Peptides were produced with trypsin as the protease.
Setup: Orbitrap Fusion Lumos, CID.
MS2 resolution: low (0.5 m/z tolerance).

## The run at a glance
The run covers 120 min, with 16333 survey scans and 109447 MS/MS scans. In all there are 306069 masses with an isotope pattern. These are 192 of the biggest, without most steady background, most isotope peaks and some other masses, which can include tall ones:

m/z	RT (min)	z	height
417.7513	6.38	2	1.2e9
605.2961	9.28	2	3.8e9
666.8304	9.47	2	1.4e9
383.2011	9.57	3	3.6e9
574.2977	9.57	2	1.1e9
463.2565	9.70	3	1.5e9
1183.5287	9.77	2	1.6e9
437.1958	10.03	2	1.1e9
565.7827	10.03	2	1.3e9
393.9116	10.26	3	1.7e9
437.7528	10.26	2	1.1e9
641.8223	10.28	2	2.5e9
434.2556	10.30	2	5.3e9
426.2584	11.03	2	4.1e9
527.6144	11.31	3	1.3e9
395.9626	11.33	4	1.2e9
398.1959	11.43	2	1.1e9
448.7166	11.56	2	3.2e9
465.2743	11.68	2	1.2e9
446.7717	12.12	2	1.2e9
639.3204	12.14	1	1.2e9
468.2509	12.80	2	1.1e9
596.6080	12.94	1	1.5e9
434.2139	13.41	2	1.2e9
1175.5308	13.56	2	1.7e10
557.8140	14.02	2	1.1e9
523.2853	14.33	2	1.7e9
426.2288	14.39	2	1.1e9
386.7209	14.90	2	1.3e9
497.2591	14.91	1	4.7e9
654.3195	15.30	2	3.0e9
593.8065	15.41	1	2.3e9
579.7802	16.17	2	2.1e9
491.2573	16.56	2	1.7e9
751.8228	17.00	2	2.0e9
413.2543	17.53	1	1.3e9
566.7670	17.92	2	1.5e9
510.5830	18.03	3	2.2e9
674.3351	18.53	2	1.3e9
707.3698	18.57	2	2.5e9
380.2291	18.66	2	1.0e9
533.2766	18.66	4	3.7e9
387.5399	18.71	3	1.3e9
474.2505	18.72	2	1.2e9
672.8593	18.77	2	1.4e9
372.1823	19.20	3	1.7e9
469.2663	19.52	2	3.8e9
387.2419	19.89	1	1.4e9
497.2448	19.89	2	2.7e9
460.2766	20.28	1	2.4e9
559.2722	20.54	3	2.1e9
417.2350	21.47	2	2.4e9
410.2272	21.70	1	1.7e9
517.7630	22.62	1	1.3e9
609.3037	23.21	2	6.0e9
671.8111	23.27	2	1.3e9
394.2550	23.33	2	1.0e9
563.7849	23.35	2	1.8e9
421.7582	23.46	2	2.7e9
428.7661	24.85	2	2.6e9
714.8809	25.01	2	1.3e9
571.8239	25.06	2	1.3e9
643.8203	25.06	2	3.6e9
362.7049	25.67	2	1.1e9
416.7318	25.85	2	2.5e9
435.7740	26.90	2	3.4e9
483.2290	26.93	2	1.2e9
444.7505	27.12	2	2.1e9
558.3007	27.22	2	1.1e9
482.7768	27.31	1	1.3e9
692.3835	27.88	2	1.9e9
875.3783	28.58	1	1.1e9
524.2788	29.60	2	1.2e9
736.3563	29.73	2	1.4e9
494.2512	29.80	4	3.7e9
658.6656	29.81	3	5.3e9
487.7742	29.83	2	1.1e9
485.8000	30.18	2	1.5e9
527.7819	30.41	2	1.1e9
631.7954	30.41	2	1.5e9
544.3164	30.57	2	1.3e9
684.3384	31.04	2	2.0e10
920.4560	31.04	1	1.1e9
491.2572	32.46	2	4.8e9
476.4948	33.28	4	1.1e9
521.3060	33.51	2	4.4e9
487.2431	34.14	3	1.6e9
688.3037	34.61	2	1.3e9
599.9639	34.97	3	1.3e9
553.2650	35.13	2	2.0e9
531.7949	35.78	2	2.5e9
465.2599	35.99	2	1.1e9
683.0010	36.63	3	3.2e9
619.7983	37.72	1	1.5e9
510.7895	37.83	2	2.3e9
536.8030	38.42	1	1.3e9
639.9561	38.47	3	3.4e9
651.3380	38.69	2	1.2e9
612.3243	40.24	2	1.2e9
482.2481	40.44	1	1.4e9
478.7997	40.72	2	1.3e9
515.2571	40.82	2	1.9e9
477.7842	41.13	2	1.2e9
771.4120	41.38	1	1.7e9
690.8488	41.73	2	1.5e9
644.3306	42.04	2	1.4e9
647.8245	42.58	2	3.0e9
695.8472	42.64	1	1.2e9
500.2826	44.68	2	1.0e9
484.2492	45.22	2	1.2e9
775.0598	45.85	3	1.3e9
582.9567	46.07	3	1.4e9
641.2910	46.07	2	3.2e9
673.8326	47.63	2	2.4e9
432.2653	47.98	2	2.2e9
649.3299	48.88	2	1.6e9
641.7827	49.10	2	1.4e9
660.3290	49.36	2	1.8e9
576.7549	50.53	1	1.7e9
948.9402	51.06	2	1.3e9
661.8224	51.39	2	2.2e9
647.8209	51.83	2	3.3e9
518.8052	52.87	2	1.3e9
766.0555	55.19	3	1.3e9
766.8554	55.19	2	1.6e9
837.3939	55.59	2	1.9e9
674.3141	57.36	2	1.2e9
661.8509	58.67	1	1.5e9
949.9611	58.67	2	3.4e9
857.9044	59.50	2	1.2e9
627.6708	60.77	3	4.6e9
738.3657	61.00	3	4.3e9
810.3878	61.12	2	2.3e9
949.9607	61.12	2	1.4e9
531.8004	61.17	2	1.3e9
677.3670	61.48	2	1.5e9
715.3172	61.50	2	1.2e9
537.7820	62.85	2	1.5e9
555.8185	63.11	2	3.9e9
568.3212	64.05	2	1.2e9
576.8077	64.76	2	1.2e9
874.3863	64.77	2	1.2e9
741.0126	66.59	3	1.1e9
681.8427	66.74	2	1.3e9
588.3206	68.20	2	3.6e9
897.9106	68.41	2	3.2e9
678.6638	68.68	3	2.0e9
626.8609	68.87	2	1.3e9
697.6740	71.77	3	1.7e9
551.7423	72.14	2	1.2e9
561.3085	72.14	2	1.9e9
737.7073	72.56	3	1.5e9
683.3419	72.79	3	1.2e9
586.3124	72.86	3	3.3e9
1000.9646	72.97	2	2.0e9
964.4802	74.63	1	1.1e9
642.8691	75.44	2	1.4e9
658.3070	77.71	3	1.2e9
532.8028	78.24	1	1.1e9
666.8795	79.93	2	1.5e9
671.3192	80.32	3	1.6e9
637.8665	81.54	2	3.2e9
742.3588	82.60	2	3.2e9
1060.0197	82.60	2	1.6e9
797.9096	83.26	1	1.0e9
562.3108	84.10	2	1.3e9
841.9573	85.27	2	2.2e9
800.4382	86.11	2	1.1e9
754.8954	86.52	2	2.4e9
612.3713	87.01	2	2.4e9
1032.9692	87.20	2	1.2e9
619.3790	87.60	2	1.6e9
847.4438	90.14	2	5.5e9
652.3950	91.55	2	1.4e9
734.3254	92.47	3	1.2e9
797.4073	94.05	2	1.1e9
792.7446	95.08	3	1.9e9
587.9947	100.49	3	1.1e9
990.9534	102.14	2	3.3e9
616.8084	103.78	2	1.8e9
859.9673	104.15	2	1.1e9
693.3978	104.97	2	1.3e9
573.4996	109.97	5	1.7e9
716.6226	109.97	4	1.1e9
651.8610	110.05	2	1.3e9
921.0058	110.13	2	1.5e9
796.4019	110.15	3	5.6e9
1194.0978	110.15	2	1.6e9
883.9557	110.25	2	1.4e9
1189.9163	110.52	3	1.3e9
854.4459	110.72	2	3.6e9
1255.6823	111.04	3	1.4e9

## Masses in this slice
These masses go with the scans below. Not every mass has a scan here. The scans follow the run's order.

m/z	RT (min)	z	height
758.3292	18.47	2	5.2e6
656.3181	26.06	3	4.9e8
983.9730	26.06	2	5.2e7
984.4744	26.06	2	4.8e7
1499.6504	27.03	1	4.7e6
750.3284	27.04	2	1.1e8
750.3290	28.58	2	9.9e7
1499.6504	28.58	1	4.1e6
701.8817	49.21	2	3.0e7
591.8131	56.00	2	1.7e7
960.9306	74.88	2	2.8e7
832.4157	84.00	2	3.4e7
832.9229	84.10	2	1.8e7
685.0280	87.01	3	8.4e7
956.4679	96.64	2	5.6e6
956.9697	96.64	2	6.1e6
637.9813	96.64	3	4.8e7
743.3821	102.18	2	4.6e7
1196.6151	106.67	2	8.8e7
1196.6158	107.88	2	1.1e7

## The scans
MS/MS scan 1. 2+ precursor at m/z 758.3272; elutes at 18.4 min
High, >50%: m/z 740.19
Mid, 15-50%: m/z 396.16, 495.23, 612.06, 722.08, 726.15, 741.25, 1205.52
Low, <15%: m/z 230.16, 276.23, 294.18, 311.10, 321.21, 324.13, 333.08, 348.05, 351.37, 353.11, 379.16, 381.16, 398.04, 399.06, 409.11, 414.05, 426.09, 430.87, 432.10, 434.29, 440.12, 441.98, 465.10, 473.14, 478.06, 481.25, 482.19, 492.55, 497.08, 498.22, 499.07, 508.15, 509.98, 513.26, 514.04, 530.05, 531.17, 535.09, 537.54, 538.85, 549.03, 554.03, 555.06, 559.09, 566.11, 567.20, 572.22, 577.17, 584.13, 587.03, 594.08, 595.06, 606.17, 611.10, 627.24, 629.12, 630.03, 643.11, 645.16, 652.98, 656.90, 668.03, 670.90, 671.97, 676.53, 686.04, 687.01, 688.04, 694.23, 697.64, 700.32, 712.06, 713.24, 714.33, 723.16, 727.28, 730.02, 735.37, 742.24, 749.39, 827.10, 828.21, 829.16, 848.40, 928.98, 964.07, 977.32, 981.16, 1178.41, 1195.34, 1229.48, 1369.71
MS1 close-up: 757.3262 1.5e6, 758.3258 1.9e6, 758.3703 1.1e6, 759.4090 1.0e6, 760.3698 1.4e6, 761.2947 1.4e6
Annotation:
y3: 321.21
y4: 434.29
y5: 535.09
y8: 848.40
y10: 1205.52
b2: 311.10
b9: 1195.34
b9-NH3: 1178.41
precursor-H2O²⁺: 749.39
First choice: YM[+15.9949]C[+125.0477]ENQATISSK
ID confidence: very high

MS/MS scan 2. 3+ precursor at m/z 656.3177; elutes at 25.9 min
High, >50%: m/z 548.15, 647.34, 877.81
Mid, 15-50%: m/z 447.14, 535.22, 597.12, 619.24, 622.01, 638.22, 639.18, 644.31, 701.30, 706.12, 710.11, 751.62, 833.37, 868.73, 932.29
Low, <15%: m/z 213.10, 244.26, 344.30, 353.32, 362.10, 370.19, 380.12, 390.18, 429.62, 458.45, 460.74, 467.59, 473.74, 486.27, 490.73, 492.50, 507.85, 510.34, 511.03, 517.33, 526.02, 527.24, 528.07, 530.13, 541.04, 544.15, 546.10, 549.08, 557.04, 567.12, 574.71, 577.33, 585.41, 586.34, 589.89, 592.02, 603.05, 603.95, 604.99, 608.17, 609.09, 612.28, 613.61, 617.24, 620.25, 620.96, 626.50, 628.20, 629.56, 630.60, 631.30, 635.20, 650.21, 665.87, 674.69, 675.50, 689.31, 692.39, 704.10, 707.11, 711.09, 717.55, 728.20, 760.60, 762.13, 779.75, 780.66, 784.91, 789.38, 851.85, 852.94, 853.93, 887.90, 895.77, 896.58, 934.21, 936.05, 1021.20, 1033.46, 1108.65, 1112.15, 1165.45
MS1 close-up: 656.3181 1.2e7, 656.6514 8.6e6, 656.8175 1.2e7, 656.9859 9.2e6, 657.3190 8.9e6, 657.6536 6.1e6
Annotation:
y3: 390.18
y4: 447.14
y5: 548.15
y6: 619.24
y7: 706.12
y8: 934.21
y9: 1021.20
y11²⁺: 603.05
y17²⁺: 877.81
b2: 213.10
b8: 762.13
b11: 1033.46
b13²⁺: 674.69
b14²⁺: 710.11
b15²⁺: 760.60
b16²⁺: 789.38
y17-H2O²⁺: 868.73
b4-H2O: 380.12
b14-H2O²⁺: 701.30
b15-H2O²⁺: 751.62
precursor-H2O³⁺: 650.21
y5 M+1: 549.08
y6 M+1: 620.25
y7 M+1: 707.11
First choice: VLGQLHGGPSSC[+125.0477]SATGTNR
ID confidence: very high

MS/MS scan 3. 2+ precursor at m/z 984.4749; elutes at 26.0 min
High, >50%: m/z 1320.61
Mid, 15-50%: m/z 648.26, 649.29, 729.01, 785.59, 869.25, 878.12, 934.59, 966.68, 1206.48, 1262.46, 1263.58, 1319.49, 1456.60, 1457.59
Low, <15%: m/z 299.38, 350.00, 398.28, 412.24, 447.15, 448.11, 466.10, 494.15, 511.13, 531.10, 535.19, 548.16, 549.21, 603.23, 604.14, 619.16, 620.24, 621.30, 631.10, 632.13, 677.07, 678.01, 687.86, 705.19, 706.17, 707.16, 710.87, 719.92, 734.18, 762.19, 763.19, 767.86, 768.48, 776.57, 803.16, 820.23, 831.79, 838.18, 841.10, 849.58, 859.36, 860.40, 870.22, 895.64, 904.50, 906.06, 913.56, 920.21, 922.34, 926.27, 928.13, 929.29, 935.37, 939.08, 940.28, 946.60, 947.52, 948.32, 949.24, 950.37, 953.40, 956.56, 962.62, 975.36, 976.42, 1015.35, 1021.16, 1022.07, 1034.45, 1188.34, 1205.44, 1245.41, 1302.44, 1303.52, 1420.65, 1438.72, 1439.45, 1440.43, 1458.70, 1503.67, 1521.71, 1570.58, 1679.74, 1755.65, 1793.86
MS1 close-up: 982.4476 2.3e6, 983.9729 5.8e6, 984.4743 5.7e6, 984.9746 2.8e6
Annotation:
y6: 620.24
y11: 1206.48
y12: 1263.58
y13: 1320.61
y14: 1457.59
y14²⁺: 729.01
y15: 1570.58
y15²⁺: 785.59
y17: 1755.65
y17²⁺: 878.12
b5: 511.13
b6: 648.26
b7: 705.19
b8: 762.19
b9: 859.36
b10: 946.60
b18: 1793.86
y6-NH3: 603.23
y13-H2O: 1302.44
y17-H2O²⁺: 869.25
b5-NH3: 494.15
b10-NH3: 929.29
b15-NH3: 1503.67
precursor-H2O²⁺: 975.36
y6 M+1: 621.30
y14 M+1: 1458.70
First choice: VLGQLHGGPSSC[+125.0477]SATGTN[+0.9840]R
ID confidence: moderate
Next best: VLGQLHGGPSSC[+125.0477]SATGTNR via the M+1 peak, very low
The extra dalton could be deamidation or an isotope peak.

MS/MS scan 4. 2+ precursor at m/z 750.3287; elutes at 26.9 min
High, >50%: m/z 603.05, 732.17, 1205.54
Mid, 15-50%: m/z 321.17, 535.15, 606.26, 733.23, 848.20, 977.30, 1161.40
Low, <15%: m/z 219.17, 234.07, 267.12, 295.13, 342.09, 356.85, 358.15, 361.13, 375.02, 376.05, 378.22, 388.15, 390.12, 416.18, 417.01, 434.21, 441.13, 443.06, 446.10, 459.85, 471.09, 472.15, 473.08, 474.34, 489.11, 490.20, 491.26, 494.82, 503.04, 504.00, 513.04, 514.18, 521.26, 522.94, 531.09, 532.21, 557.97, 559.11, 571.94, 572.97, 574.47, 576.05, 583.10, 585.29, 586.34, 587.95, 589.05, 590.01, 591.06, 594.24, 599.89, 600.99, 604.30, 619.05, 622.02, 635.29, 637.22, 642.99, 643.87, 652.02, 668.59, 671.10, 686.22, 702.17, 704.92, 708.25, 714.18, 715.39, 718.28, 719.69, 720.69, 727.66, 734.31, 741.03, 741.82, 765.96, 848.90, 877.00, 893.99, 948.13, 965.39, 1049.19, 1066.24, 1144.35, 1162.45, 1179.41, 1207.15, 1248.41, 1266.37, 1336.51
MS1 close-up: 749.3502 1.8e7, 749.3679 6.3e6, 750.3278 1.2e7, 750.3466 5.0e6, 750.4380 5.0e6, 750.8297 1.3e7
Against scan 1, this peptide measures about 16.00 Da lighter. The peaks in common include scan 1's y3, y4, y5, y8 and y10. Shifted by that mass: scan 1's b2 to 295.13, b9 to 1179.41.
Annotation:
y2: 234.07
y3: 321.17
y4: 434.21
y5: 535.15
y6: 606.26
y8: 848.20
y9: 977.30
y10: 1205.54
y10²⁺: 603.05
y11²⁺: 668.59
b2: 295.13
b3: 522.94
b4: 652.02
b7: 965.39
b8: 1066.24
b9: 1179.41
b10: 1266.37
b9-H2O: 1161.40
b10-H2O: 1248.41
a2: 267.12
First choice: YMC[+125.0477]ENQATISSK
ID confidence: very high

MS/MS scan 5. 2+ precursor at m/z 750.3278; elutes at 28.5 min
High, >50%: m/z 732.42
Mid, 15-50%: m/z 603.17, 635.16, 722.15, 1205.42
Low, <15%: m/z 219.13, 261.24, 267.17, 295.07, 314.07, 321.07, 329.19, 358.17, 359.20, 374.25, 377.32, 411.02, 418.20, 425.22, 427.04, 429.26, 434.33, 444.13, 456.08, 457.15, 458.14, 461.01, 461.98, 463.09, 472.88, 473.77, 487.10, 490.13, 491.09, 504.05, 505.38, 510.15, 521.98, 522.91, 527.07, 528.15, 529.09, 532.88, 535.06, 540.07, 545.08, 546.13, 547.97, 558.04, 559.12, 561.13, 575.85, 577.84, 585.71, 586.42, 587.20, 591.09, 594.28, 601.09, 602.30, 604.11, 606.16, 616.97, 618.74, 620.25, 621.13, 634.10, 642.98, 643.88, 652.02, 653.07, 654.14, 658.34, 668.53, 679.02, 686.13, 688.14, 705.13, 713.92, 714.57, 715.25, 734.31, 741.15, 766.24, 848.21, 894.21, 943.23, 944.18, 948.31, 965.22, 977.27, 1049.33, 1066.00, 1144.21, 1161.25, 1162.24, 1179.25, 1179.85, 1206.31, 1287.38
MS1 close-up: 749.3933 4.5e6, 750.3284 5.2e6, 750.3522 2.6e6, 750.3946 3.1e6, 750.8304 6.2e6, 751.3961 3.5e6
Same precursor as scan 4, but 2 min later. The peaks in common include that scan's b7, y3, y5, y6, y8, y9, y10 and y10²⁺.
Annotation:
y3: 321.07
y5: 535.06
y6: 606.16
y7: 734.31
y8: 848.21
y9: 977.27
y10: 1205.42
y10²⁺: 603.17
b3: 522.91
b4: 652.02
b6: 894.21
b7: 965.22
b4-H2O: 634.10
b9-H2O: 1161.25
b9-NH3: 1162.24
y10 M+1: 1206.31
First choice: YMC[+125.0477]ENQATISSK
ID confidence: very high

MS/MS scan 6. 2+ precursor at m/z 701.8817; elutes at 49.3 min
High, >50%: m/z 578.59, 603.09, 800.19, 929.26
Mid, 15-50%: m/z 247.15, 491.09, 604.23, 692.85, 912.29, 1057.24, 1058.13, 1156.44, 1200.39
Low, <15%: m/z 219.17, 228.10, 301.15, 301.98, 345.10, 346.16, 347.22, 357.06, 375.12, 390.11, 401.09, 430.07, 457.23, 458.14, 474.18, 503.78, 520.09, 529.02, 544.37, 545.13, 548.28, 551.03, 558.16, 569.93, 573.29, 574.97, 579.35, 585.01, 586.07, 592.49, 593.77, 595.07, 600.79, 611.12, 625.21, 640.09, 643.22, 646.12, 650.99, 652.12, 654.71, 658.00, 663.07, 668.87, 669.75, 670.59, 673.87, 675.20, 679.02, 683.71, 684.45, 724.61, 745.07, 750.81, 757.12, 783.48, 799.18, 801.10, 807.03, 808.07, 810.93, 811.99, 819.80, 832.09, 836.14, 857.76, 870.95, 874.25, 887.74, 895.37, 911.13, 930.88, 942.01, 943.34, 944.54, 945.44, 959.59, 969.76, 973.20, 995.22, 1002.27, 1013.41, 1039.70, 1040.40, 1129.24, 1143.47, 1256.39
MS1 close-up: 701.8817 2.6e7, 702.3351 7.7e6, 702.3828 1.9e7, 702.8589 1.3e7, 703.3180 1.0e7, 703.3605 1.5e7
Annotation:
y3: 390.11
y4: 491.09
y7: 800.19
y8: 929.26
y9: 1057.24
y9²⁺: 529.02
y10: 1156.44
y10²⁺: 578.59
y11²⁺: 652.12
b2: 247.15
b3: 346.16
b4: 474.18
b5: 603.09
b7: 799.18
b8: 912.29
b9: 1013.41
b11: 1256.39
y9-NH3: 1040.40
b8-NH3: 895.37
precursor-H2O²⁺: 692.85
y7 M+1: 801.10
y9 M+1: 1058.13
First choice: VFVQEPVLTNEK
ID confidence: very high

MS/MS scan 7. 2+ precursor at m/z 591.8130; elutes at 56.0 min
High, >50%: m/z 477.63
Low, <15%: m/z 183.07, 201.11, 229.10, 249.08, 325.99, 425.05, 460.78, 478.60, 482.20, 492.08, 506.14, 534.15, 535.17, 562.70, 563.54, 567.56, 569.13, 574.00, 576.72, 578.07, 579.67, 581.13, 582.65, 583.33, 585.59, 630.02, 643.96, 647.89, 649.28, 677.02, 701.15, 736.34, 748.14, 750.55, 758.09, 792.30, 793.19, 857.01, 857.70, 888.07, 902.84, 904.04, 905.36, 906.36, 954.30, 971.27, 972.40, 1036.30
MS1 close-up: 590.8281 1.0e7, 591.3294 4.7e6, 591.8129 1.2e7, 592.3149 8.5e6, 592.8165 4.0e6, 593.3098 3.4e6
Annotation:
y7: 758.09
y9: 954.30
y9²⁺: 477.63
b4: 425.05
precursor-H2O²⁺: 582.65
First choice: IDPVGAC[+125.0477]VGVK
ID confidence: very high

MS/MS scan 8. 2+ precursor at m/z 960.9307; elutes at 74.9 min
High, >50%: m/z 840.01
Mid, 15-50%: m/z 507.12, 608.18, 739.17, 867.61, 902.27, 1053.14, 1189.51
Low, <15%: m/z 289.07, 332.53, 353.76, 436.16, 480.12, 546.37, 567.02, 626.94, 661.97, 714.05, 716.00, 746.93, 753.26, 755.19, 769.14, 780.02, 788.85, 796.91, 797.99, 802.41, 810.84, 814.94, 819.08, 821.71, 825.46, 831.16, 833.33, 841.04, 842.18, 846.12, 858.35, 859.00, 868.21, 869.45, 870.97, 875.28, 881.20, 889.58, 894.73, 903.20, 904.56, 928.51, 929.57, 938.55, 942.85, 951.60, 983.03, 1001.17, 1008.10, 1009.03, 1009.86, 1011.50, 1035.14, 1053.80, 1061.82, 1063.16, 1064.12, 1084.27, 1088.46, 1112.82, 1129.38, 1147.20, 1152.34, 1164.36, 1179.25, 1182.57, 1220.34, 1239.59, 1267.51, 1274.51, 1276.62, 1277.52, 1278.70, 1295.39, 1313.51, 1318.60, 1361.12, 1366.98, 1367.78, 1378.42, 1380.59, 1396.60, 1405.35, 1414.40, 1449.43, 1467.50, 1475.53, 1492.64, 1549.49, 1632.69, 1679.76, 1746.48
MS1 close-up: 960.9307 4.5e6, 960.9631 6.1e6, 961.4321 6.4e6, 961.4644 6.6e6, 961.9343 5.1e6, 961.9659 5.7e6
Annotation:
y2: 289.07
y3: 436.16
y4: 507.12
y5: 608.18
y6: 739.17
y7: 902.27
y8: 1088.46
y9: 1189.51
y10: 1318.60
y11: 1405.35
y12: 1492.64
y13: 1549.49
y16²⁺: 867.61
b10: 833.33
b12: 1182.57
b13: 1313.51
b14: 1414.40
b16: 1632.69
b17: 1746.48
y12-NH3: 1475.53
b12-H2O: 1164.36
b13-H2O: 1295.39
b14-H2O: 1396.60
b15-H2O: 1467.50
y7 M+1: 903.20
First choice: SVGGAGSSETWYMTAFNR
ID confidence: very high

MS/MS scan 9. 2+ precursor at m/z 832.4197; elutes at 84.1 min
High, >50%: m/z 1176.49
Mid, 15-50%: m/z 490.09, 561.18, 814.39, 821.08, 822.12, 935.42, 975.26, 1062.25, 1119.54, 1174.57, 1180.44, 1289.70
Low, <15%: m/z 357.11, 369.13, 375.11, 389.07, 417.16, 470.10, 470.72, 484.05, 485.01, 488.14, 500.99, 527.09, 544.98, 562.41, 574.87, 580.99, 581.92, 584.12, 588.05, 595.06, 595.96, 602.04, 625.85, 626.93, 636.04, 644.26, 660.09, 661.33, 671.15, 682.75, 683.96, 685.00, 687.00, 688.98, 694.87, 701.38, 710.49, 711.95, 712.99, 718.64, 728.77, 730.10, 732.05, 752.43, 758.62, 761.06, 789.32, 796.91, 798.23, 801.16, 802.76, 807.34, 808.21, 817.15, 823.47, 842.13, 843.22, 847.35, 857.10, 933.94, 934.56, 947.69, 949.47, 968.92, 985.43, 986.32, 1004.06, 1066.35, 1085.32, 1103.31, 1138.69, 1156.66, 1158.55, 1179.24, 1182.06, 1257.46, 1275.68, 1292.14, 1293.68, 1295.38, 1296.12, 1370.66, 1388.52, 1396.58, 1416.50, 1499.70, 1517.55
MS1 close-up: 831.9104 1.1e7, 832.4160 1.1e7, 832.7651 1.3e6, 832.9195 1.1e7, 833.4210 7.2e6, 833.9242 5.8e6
Annotation:
y3: 389.07
y4: 490.09
y5: 561.18
y6: 660.09
y7: 789.32
y8: 975.26
y9: 1062.25
y10: 1119.54
y11: 1176.49
y12: 1289.70
y15²⁺: 796.91
b4: 375.11
b5: 488.14
b11: 1103.31
b12: 1174.57
b13: 1275.68
b14: 1388.52
b15: 1517.55
y11-H2O: 1158.55
b4-H2O: 357.11
b5-H2O: 470.10
b6-H2O: 527.09
b7-H2O: 584.12
b8-H2O: 671.15
b11-H2O: 1085.32
b13-H2O: 1257.46
b14-H2O: 1370.66
b15-H2O: 1499.70
precursor-H2O²⁺: 823.47
First choice: AATMLGGSWEVATLEK
ID confidence: very high

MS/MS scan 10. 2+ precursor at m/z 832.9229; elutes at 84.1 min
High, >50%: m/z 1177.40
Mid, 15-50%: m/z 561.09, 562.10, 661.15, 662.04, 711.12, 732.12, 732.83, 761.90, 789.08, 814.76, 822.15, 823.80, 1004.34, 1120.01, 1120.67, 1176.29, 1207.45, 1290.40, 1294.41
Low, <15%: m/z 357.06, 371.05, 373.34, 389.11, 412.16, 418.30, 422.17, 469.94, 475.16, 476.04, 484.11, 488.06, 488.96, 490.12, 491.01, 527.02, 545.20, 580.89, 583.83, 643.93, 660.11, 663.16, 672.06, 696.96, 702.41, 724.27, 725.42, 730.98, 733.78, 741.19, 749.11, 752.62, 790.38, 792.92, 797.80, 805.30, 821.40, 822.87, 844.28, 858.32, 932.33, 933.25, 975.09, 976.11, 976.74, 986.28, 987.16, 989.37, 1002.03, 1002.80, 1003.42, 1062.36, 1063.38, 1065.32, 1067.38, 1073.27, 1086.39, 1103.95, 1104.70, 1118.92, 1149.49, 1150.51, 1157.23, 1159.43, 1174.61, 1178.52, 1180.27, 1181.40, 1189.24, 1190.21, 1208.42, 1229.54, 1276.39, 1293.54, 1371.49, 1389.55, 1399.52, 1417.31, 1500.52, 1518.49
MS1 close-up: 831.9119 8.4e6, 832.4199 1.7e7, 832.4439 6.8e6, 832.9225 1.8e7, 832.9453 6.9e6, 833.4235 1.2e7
Annotation:
y3: 389.11
y4: 490.12
y5: 561.09
y6: 660.11
y7: 789.08
y9: 1062.36
y11: 1176.29
b6: 545.20
b10: 1004.34
y3-H2O: 371.05
y11-NH3: 1159.43
b4-H2O: 357.06
b5-H2O: 469.94
b6-H2O: 527.02
b10-H2O: 986.28
First choice: AATMLGGSWEVATLEK via the M+1 peak
ID confidence: very high

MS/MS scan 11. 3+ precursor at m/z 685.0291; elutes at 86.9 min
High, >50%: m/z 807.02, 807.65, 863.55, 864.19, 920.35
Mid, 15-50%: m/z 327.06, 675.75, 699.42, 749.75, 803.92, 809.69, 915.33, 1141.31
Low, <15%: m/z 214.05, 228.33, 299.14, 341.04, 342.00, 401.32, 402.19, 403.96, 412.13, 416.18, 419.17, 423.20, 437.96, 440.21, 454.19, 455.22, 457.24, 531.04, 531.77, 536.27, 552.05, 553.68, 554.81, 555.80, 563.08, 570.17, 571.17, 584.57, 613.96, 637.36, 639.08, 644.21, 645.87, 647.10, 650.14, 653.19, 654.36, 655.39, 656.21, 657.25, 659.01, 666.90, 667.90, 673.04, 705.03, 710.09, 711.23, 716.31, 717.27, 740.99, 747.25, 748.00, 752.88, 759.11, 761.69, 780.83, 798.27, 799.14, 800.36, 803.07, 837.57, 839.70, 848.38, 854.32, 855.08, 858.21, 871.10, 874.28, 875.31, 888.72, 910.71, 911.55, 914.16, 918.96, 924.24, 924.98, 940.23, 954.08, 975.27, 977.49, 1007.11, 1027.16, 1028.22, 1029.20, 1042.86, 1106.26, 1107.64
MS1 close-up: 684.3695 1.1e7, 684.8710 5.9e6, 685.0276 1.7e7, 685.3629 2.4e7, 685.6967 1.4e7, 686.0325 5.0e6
Annotation:
y4: 531.04
y5: 644.21
y12²⁺: 699.42
y13²⁺: 749.75
y14²⁺: 807.02
y15²⁺: 864.19
y16²⁺: 920.35
y17²⁺: 977.49
b2: 214.05
b3: 327.06
b4: 440.21
y7-H2O: 874.28
y14-H2O²⁺: 798.27
a3: 299.14
First choice: VNIIDTPGHVDFTIEVQR
ID confidence: high

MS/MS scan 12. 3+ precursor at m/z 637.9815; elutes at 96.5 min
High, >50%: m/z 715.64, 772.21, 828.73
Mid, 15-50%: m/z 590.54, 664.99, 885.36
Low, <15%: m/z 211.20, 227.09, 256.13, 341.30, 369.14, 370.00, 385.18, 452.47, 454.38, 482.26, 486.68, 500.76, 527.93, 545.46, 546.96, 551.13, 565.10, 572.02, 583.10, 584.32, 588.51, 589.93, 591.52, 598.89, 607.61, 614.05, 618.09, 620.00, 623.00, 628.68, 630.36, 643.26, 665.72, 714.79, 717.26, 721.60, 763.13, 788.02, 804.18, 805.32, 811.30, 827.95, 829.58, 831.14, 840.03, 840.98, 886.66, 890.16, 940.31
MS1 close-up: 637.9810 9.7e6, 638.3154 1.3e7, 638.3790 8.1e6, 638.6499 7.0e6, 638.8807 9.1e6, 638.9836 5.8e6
Annotation:
y8²⁺: 486.68
y9²⁺: 551.13
y10²⁺: 607.61
y11²⁺: 664.99
y12²⁺: 715.64
y14²⁺: 828.73
y15²⁺: 885.36
y15³⁺: 590.54
b3: 256.13
b5: 482.26
y3 or b4: 369.14
y13²⁺ or b14²⁺: 772.21
First choice: AALLITDIEMPEMDGHR
ID confidence: very high

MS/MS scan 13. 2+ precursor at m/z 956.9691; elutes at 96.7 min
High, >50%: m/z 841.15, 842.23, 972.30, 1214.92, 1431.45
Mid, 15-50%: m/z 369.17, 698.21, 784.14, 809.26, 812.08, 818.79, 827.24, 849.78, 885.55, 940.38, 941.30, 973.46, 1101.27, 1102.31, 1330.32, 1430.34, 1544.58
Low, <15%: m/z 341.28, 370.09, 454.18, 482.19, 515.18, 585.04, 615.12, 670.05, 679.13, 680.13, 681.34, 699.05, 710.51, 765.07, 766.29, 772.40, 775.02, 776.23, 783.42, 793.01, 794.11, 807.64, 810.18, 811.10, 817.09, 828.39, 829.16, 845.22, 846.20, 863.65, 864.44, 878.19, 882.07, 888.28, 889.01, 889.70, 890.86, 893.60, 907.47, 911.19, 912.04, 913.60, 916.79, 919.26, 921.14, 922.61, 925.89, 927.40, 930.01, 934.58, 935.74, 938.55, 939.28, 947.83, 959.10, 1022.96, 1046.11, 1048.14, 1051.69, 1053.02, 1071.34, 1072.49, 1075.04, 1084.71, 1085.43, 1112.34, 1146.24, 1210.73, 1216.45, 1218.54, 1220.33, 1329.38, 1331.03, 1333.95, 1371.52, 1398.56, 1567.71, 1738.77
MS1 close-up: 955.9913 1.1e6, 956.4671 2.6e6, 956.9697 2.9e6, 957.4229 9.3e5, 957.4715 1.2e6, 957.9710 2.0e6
Annotation:
y5: 615.12
y7: 841.15
y8: 972.30
y9: 1101.27
y11: 1329.38
y12: 1430.34
y13²⁺: 772.40
y14²⁺: 829.16
y15²⁺: 885.55
y16²⁺: 921.14
b5: 482.19
b7: 698.21
b9: 940.38
b10: 1071.34
b7-H2O: 680.13
a5: 454.18
a8: 783.42
b4 or y3: 369.17
y7 M+1: 842.23
y8 M+1: 973.46
First choice: AALLITDIEMPEMDGHR via the M+1 peak
ID confidence: very high

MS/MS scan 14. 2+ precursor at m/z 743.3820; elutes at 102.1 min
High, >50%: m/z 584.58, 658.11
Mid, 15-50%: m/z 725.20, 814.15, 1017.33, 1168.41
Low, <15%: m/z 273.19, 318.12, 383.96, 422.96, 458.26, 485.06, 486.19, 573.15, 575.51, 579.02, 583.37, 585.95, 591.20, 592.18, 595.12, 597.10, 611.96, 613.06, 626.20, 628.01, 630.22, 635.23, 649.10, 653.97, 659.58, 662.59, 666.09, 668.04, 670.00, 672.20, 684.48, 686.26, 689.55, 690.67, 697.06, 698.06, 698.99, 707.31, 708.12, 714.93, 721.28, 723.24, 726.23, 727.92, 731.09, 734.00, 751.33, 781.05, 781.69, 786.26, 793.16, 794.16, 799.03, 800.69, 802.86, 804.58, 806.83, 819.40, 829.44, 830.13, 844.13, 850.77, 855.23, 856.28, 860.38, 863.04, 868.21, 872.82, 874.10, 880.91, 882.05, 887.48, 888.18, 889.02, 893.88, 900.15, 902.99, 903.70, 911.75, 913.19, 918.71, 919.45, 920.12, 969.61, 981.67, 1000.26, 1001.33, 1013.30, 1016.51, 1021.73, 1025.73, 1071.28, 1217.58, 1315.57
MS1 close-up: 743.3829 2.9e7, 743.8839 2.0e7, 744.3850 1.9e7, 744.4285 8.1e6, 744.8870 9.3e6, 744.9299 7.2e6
Annotation:
y4: 485.06
y5: 585.95
y7: 814.15
y8: 913.19
y9: 1000.26
y10: 1071.28
y11: 1168.41
y11²⁺: 584.58
y12: 1315.57
y12²⁺: 658.11
y13²⁺: 714.93
b3: 318.12
b6: 573.15
b7: 672.20
b9: 900.15
b10: 1001.33
y11-H2O²⁺: 575.51
precursor-H2O²⁺: 734.00
First choice: GIFPASVDLTTDLH
ID confidence: very high

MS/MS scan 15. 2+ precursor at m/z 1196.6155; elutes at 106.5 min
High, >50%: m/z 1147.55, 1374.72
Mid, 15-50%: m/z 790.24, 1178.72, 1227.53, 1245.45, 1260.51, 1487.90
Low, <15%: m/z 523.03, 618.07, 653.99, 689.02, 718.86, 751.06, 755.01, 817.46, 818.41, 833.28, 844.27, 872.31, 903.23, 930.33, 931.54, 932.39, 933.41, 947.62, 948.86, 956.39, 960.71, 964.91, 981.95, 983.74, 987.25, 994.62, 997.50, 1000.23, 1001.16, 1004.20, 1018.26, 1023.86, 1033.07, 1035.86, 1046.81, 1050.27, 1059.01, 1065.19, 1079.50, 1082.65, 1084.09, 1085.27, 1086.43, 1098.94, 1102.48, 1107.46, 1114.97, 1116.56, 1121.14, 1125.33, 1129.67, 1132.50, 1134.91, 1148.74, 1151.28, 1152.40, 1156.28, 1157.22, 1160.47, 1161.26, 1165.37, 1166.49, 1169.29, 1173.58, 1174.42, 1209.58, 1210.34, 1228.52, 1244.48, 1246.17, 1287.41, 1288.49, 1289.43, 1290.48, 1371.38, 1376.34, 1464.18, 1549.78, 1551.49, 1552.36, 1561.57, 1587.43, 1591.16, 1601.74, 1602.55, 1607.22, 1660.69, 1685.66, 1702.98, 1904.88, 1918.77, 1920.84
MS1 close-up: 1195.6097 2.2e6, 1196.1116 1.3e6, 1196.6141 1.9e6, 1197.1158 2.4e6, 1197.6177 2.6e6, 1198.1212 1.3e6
Annotation:
y6: 618.07
y8: 790.24
y9: 903.23
y11: 1147.55
y12: 1260.51
y13: 1374.72
y14: 1487.90
y15: 1601.74
y16: 1702.98
y18: 1904.88
b10: 1018.26
b11: 1132.50
b12: 1245.45
b10-H2O: 1000.23
b12-H2O: 1227.53
b10-H2O M+1: 1001.16
y11 M+1: 1148.74
First choice: ELSSATTTNINLPFITATSEGPK
ID confidence: very high

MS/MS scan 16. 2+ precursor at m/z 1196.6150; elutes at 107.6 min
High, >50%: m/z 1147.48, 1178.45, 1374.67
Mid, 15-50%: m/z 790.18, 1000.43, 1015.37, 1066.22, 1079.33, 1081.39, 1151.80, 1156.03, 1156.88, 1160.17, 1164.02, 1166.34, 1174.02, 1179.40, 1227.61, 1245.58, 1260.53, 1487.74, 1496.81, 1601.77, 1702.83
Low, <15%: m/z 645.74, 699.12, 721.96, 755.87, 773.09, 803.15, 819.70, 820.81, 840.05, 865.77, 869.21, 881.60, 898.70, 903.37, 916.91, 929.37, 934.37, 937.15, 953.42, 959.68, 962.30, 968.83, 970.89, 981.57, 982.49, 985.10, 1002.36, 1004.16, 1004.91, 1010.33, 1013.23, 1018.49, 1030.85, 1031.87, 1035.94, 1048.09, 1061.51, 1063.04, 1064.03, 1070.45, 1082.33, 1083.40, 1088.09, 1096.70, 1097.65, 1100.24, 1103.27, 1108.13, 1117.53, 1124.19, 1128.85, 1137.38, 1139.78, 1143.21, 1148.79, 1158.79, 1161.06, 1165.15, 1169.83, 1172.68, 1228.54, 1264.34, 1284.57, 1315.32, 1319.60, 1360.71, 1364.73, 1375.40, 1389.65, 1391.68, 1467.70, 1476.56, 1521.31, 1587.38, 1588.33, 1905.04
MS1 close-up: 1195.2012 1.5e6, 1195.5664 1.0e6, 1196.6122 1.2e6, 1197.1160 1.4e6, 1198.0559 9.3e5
Same precursor as scan 15. Shared peaks include that scan's y9, y11, y12, y13, y14, y15, y16 and y18.
Annotation:
y8: 790.18
y9: 903.37
y11: 1147.48
y12: 1260.53
y13: 1374.67
y14: 1487.74
y15: 1601.77
y16: 1702.83
y18: 1905.04
b10: 1018.49
b12: 1245.58
b10-H2O: 1000.43
b12-H2O: 1227.61
First choice: ELSSATTTNINLPFITATSEGPK
ID confidence: high

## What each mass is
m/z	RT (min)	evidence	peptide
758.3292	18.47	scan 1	YM[+15.9949]C[+125.0477]ENQATISSK
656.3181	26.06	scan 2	VLGQLHGGPSSC[+125.0477]SATGTNR
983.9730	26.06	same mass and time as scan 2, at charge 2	VLGQLHGGPSSC[+125.0477]SATGTNR
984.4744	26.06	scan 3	VLGQLHGGPSSC[+125.0477]SATGTN[+0.9840]R (uncertain)
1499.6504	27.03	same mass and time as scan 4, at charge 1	YMC[+125.0477]ENQATISSK
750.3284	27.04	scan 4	YMC[+125.0477]ENQATISSK
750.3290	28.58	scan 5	YMC[+125.0477]ENQATISSK
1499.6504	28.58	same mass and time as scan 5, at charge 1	YMC[+125.0477]ENQATISSK
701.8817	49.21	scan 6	VFVQEPVLTNEK
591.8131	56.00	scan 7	IDPVGAC[+125.0477]VGVK
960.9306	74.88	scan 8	SVGGAGSSETWYMTAFNR
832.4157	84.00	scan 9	AATMLGGSWEVATLEK
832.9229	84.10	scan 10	AATMLGGSWEVATLEK via the M+1 peak
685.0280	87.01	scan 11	VNIIDTPGHVDFTIEVQR
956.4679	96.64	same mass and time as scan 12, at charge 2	AALLITDIEMPEMDGHR
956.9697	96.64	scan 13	AALLITDIEMPEMDGHR via the M+1 peak
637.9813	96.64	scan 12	AALLITDIEMPEMDGHR
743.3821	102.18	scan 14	GIFPASVDLTTDLH
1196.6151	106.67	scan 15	ELSSATTTNINLPFITATSEGPK
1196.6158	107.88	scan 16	ELSSATTTNINLPFITATSEGPK